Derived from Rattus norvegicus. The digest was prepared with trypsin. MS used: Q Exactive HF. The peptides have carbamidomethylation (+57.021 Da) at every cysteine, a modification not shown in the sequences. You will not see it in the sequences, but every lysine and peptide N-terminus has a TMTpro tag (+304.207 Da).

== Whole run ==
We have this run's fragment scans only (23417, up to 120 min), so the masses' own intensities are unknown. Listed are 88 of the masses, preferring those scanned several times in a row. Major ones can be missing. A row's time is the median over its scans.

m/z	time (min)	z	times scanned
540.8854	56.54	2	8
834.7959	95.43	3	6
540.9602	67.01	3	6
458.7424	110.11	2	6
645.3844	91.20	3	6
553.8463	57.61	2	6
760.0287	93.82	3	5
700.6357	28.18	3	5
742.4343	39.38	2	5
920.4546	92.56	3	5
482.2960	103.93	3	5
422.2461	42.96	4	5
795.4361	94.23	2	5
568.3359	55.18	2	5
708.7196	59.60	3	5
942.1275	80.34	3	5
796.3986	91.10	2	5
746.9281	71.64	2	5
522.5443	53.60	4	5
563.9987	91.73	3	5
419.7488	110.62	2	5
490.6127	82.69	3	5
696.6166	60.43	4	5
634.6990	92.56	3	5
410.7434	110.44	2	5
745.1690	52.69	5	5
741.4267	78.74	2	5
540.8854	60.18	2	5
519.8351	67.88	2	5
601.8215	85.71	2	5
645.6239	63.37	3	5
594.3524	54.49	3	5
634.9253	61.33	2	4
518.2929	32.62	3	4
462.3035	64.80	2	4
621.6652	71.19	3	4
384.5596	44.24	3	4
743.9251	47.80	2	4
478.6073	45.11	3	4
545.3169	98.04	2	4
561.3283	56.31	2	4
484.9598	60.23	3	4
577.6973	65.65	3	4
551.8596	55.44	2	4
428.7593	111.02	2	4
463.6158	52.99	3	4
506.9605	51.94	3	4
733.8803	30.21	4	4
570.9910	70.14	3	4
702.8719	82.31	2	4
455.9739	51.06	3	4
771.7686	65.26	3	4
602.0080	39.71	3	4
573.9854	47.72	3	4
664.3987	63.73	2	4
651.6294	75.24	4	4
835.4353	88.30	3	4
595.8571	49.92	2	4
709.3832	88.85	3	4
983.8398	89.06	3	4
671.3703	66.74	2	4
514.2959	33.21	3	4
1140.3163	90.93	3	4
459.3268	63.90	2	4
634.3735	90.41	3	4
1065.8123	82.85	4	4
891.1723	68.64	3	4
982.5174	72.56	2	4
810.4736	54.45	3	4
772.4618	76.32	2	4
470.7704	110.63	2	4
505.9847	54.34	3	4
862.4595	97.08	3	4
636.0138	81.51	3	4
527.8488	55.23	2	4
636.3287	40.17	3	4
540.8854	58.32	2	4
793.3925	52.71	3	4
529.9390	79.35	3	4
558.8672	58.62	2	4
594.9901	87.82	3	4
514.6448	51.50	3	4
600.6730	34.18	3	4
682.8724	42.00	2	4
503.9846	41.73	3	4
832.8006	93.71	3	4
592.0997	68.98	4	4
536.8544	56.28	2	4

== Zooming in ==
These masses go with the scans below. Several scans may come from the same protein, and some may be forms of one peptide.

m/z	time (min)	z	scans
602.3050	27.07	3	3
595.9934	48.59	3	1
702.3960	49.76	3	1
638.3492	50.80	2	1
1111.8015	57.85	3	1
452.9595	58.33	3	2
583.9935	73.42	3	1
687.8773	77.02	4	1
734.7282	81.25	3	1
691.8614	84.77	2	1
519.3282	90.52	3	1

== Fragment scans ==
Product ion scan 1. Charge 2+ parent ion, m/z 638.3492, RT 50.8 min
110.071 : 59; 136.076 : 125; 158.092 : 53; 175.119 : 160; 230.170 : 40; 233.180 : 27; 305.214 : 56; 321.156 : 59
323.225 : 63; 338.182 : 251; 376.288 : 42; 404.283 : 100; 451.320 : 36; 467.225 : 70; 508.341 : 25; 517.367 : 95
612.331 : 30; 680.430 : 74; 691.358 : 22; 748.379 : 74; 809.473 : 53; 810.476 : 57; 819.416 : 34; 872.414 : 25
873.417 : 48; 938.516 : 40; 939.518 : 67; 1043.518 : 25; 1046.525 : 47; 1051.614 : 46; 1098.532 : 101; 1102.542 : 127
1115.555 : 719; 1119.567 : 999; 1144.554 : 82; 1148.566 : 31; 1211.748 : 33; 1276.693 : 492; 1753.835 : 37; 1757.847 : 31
Top hit: VLYEEYR, 99%
From: Na(+)/citrate cotransporter (Slc13a5, Q8CJ44)
Labelled peaks: {"136.076": "immonium Y", "158.092": "y1-NH3", "175.119": "y1", "305.214": "cleaved tag", "321.156": "y2-NH3", "338.182": "y2", "376.288": "a1", "404.283": "b1", "467.225": "y3", "517.367": "b2", "680.430": "b3", "809.473": "b4", "872.414": "y6", "938.516": "b5"}

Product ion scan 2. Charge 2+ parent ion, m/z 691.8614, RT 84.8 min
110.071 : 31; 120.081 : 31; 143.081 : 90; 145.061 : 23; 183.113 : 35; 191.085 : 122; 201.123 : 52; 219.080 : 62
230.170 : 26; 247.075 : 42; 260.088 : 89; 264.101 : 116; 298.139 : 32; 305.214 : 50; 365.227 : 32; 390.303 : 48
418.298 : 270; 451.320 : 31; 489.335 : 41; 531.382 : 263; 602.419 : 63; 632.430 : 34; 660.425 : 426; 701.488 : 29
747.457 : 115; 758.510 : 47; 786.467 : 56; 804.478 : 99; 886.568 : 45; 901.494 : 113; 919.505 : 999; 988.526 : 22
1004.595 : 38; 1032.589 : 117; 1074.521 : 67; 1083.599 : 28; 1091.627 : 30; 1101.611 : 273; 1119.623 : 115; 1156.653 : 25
Top hit: LLESGDLSMN, 99%
From: AP-3 complex subunit delta-1 (Ap3d1, F7F0K5)
Labelled peaks: {"145.061": "internal SG", "183.113": "internal LS-H2O", "191.085": "internal SM-CO", "201.123": "internal LS", "219.080": "internal SM", "247.075": "y2-NH3", "260.088": "internal SGD", "264.101": "y2", "305.214": "cleaved tag", "390.303": "a1", "418.298": "b1", "531.382": "b2", "632.430": "a3", "660.425": "b3", "747.457": "b4", "786.467": "b5-H2O", "804.478": "b5", "901.494": "b6-H2O", "919.505": "b6", "1004.595": "a7", "1032.589": "b7", "1091.627": "a8", "1101.611": "b8-H2O", "1119.623": "b8"}

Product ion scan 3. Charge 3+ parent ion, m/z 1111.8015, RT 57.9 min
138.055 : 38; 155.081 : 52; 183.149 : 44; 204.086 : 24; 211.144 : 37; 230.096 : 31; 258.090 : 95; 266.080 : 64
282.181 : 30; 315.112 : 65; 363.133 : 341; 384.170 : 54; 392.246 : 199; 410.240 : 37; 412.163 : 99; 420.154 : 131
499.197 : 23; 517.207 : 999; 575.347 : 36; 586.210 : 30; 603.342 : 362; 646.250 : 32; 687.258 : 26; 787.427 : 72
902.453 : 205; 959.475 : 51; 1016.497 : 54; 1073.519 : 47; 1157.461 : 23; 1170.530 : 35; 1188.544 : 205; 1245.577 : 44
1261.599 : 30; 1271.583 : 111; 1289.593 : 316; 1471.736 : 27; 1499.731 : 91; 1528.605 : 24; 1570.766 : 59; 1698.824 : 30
Top hit: SPNPSDGGGDTPLAQSDEEDGDGGGAEPGPCS, 99%
From: Dysbindin domain-containing protein 2 (Dbndd2, A0ABK0LCG8)
Labelled peaks: {"155.081": "internal PG", "183.149": "internal PL-CO", "211.144": "internal PL", "230.096": "internal PC-CO", "258.090": "internal PC", "266.080": "y2", "282.181": "internal PLA", "315.112": "internal GPC", "363.133": "y3", "392.246": "b1", "410.240": "internal PLAQ", "412.163": "internal PGPC", "420.154": "y4", "499.197": "y5-H2O", "517.207": "y5", "575.347": "a3", "603.342": "b3", "646.250": "y6", "787.427": "b5", "902.453": "b6", "959.475": "b7", "1016.497": "b8", "1073.519": "b9", "1170.530": "b10-H2O", "1188.544": "b10", "1261.599": "a11", "1271.583": "b11-H2O", "1289.593": "b11", "1471.736": "a13", "1499.731": "b13", "1570.766": "b14", "1698.824": "b15"}

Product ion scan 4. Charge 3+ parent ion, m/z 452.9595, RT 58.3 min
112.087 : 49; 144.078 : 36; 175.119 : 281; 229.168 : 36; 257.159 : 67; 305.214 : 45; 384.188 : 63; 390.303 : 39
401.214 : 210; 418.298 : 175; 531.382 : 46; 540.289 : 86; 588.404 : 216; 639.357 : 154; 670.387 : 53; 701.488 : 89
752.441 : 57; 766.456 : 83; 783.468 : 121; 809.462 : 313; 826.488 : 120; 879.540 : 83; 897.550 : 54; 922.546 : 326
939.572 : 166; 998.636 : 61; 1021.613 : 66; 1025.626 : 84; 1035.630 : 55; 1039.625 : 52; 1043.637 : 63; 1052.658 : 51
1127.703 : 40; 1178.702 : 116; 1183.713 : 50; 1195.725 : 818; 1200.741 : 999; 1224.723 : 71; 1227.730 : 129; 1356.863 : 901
Top hit: LLGLVRPER, 99%
From: ATP-binding cassette sub-family B member 10, mitochondrial (Abcb10, Q5FVL8)
Labelled peaks: {"112.087": "immonium R-NH3", "175.119": "y1", "257.159": "y6^3", "305.214": "cleaved tag", "384.188": "y3-NH3", "390.303": "a1", "401.214": "y3", "418.298": "b1", "531.382": "b2", "540.289": "y4-NH3", "588.404": "b3", "639.357": "y5-NH3", "701.488": "b4", "752.441": "y6-NH3", "809.462": "y7-NH3", "826.488": "y7", "922.546": "y8-NH3", "939.572": "y8", "1356.863": "prec"}

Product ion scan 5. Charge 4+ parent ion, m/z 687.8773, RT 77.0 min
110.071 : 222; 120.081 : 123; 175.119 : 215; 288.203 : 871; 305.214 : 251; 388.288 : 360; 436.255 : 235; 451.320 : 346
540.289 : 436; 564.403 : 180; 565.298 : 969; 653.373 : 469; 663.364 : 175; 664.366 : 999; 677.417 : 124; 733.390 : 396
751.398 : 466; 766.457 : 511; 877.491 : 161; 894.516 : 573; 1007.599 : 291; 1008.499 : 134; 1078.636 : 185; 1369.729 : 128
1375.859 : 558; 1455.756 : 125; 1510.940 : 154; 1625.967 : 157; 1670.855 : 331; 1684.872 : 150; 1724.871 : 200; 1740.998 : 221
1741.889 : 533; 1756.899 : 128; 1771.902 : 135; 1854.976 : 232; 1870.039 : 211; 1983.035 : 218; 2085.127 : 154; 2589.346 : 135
Top hit: MEVSQEDDKALQLLHDIR, 99%
From: Citron rho-interacting kinase (Cit, E9PSL7)
Labelled peaks: {"110.071": "immonium H", "175.119": "y1", "288.203": "y2", "305.214": "cleaved tag", "436.255": "b1", "540.289": "y4", "565.298": "b2", "653.373": "y5", "663.364": "internal DDK", "664.366": "b3", "733.390": "b4-H2O", "751.398": "b4", "766.457": "y6", "877.491": "y7-NH3", "894.516": "y7", "1007.599": "y8", "1008.499": "b6", "1078.636": "y9", "1510.940": "y10", "1625.967": "y11", "1670.855": "b9", "1724.871": "b10-NH3", "1740.998": "y12", "1741.889": "b10", "1854.976": "b11", "1870.039": "y13", "1983.035": "b12", "2085.127": "y15"}

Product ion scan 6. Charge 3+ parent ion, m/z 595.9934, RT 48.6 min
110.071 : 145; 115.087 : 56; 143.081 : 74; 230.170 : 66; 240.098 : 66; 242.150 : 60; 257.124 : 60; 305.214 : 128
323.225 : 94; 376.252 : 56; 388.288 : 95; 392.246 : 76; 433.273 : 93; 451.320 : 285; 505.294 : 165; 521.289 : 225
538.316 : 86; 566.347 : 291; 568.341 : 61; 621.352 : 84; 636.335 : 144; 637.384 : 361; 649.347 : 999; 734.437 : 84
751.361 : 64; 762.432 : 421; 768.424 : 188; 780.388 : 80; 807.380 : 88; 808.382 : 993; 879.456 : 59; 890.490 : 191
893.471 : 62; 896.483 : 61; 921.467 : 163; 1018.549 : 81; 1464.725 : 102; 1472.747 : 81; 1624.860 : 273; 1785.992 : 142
Top hit: SEQIQQMADK, 99%
From: Citron rho-interacting kinase (Cit, E9PSL7)
Labelled peaks: {"242.150": "internal QI", "257.124": "internal QQ", "305.214": "cleaved tag", "392.246": "b1", "451.320": "y1", "521.289": "b2", "566.347": "y2", "621.352": "a3", "637.384": "y3", "649.347": "b3", "734.437": "a4", "762.432": "b4", "768.424": "y4", "879.456": "y5-NH3", "890.490": "b5", "896.483": "y5", "1018.549": "b6"}

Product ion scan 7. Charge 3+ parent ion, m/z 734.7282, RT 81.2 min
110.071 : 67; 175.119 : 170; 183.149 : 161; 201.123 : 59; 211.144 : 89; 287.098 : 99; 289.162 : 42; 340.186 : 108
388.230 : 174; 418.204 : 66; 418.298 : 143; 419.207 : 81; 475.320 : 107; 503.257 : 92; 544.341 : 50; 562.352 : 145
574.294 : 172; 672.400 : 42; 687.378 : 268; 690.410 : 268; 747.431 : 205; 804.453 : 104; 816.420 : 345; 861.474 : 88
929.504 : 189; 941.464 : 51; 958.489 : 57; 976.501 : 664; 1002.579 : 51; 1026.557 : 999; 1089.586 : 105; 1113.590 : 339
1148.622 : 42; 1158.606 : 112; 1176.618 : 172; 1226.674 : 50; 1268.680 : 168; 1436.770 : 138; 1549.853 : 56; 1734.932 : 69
Top hit: LGSQGGGDLSPLELADVNR, 99%
From: Protein FAM234B (Fam234b, D3ZWJ9)
Labelled peaks: {"175.119": "y1", "183.149": "internal PL-CO", "201.123": "internal LS", "211.144": "internal PL", "287.098": "internal GGGD", "289.162": "y2", "340.186": "internal PLE", "388.230": "y3", "418.298": "b1", "475.320": "b2", "503.257": "y4", "544.341": "b3-H2O", "562.352": "b3", "574.294": "y5", "672.400": "b4-H2O", "687.378": "y6", "690.410": "b4", "747.431": "b5", "804.453": "b6", "816.420": "y7", "861.474": "b7", "929.504": "y8", "958.489": "b8-H2O", "976.501": "b8", "1026.557": "y9", "1089.586": "b9", "1113.590": "y10", "1148.622": "a10", "1158.606": "b10-H2O", "1176.618": "b10", "1226.674": "y11"}

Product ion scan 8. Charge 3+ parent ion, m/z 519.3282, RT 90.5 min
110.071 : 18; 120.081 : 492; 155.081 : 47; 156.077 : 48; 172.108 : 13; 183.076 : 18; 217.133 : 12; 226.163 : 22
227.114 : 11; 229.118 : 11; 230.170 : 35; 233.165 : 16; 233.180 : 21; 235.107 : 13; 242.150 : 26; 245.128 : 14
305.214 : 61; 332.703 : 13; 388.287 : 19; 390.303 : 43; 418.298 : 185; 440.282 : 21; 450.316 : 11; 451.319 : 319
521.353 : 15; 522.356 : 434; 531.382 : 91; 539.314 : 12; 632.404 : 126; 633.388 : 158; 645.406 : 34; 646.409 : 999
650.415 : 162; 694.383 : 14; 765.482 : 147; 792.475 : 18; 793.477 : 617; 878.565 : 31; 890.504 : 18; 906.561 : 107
Top hit: LIDFLQAK, 99%
From: Citron rho-interacting kinase (Cit, E9PSL7)
Labelled peaks: {"120.081": "immonium F", "226.163": "y1^2", "229.118": "internal ID", "242.150": "internal LQ", "305.214": "cleaved tag", "390.303": "a1", "418.298": "b1", "451.319": "y1", "522.356": "y2", "531.382": "b2", "632.404": "y3-H2O", "633.388": "y3-NH3", "646.409": "b3", "650.415": "y3", "765.482": "a4", "793.477": "b4", "878.565": "a5", "906.561": "b5"}

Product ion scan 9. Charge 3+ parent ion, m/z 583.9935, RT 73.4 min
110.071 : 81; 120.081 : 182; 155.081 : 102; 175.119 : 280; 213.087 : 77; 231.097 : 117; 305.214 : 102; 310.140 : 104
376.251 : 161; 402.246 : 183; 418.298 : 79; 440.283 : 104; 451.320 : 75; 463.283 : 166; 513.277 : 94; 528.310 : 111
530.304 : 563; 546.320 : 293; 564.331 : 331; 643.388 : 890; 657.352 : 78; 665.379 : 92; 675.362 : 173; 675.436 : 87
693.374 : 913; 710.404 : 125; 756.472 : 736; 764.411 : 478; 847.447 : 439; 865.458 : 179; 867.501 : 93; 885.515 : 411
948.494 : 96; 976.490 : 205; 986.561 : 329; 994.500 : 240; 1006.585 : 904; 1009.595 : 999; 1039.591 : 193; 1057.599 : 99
Top hit: ASTEATELLQNIR, 99%
From: Citron rho-interacting kinase (Cit, E9PSL7)
Labelled peaks: {"175.119": "y1", "213.087": "internal TE-H2O", "231.097": "internal TE", "305.214": "cleaved tag", "376.251": "b1", "402.246": "y3", "463.283": "b2", "513.277": "y4-NH3", "530.304": "y4", "546.320": "b3-H2O", "564.331": "b3", "643.388": "y5", "665.379": "a4", "675.362": "b4-H2O", "693.374": "b4", "756.472": "y6", "764.411": "b5", "847.447": "b6-H2O", "865.458": "b6", "867.501": "y7-H2O", "885.515": "y7", "976.490": "b7-H2O", "986.561": "y8", "994.500": "b7", "1039.591": "y9-H2O", "1057.599": "y9"}

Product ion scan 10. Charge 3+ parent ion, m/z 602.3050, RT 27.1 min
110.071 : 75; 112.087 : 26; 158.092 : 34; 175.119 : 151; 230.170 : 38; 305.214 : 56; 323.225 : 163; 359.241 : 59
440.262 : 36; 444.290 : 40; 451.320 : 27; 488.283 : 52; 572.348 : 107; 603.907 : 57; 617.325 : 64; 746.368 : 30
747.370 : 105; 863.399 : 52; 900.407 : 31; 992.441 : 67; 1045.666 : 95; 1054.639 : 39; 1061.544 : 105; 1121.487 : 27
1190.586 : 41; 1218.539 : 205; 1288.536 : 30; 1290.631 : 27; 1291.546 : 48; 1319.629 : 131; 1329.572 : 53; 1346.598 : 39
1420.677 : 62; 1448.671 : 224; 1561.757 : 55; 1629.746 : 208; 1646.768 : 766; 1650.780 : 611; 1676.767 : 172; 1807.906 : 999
Top hit: RQPEEDEEELAR, 90%
From: AP-3 complex subunit delta-1 (Ap3d1, F7F0K5)
Labelled peaks: {"112.087": "immonium R-NH3", "158.092": "y1-NH3", "175.119": "y1", "305.214": "cleaved tag", "359.241": "y3", "488.283": "y4", "572.348": "b2-NH3", "617.325": "y5", "746.368": "y6"}

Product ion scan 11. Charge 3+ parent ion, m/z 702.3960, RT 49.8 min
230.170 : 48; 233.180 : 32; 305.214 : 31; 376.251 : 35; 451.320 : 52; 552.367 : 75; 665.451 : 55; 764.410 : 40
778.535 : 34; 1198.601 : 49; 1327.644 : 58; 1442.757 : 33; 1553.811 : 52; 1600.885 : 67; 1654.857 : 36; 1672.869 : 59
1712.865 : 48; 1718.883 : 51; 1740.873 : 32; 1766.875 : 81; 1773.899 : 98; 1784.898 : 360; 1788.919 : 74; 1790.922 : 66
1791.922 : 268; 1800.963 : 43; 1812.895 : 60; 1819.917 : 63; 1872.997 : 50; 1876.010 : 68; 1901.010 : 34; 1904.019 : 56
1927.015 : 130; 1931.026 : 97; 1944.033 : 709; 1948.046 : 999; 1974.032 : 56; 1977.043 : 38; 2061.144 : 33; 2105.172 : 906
Top hit: AEGTTYRDELLTK, 90%
From: AP-3 complex subunit delta-1 (Ap3d1, F7F0K5)
Labelled peaks: {"305.214": "cleaved tag", "376.251": "b1", "451.320": "y1", "552.367": "y2", "665.451": "y3", "764.410": "b5", "778.535": "y4", "1198.601": "b8", "1327.644": "b9", "1553.811": "b11", "1600.885": "y11", "1654.857": "b12", "2105.172": "prec"}

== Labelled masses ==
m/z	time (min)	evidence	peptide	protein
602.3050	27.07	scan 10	RQPEEDEEELAR	Ap3d1
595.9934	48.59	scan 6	SEQIQQMADK	Cit
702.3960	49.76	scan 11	AEGTTYRDELLTK	Ap3d1
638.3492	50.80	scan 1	VLYEEYR	Slc13a5
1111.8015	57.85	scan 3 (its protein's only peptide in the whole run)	SPNPSDGGGDTPLAQSDEEDGDGGGAEPGPCS	Dbndd2 (rests on one peptide)
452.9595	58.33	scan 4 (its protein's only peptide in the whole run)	LLGLVRPER	Abcb10 (rests on one peptide)
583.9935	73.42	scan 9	ASTEATELLQNIR	Cit
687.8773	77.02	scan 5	MEVSQEDDKALQLLHDIR	Cit
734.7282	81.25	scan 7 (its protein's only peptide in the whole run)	LGSQGGGDLSPLELADVNR	Fam234b (rests on one peptide)
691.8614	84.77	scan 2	LLESGDLSMN	Ap3d1
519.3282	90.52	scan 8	LIDFLQAK	Cit

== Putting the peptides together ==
- Scans 2, 10 and 11: 3 peptides of AP-3 complex subunit delta-1 (Ap3d1, F7F0K5). These scans cover residues 387-399, 656-667 and 1112-1121 of its 1204 residues.
- Scans 5, 6, 8 and 9: 4 peptides of Citron rho-interacting kinase (Cit, E9PSL7). These scans cover residues 525-542, 650-662, 724-733 and 1263-1270 of its 2055 residues.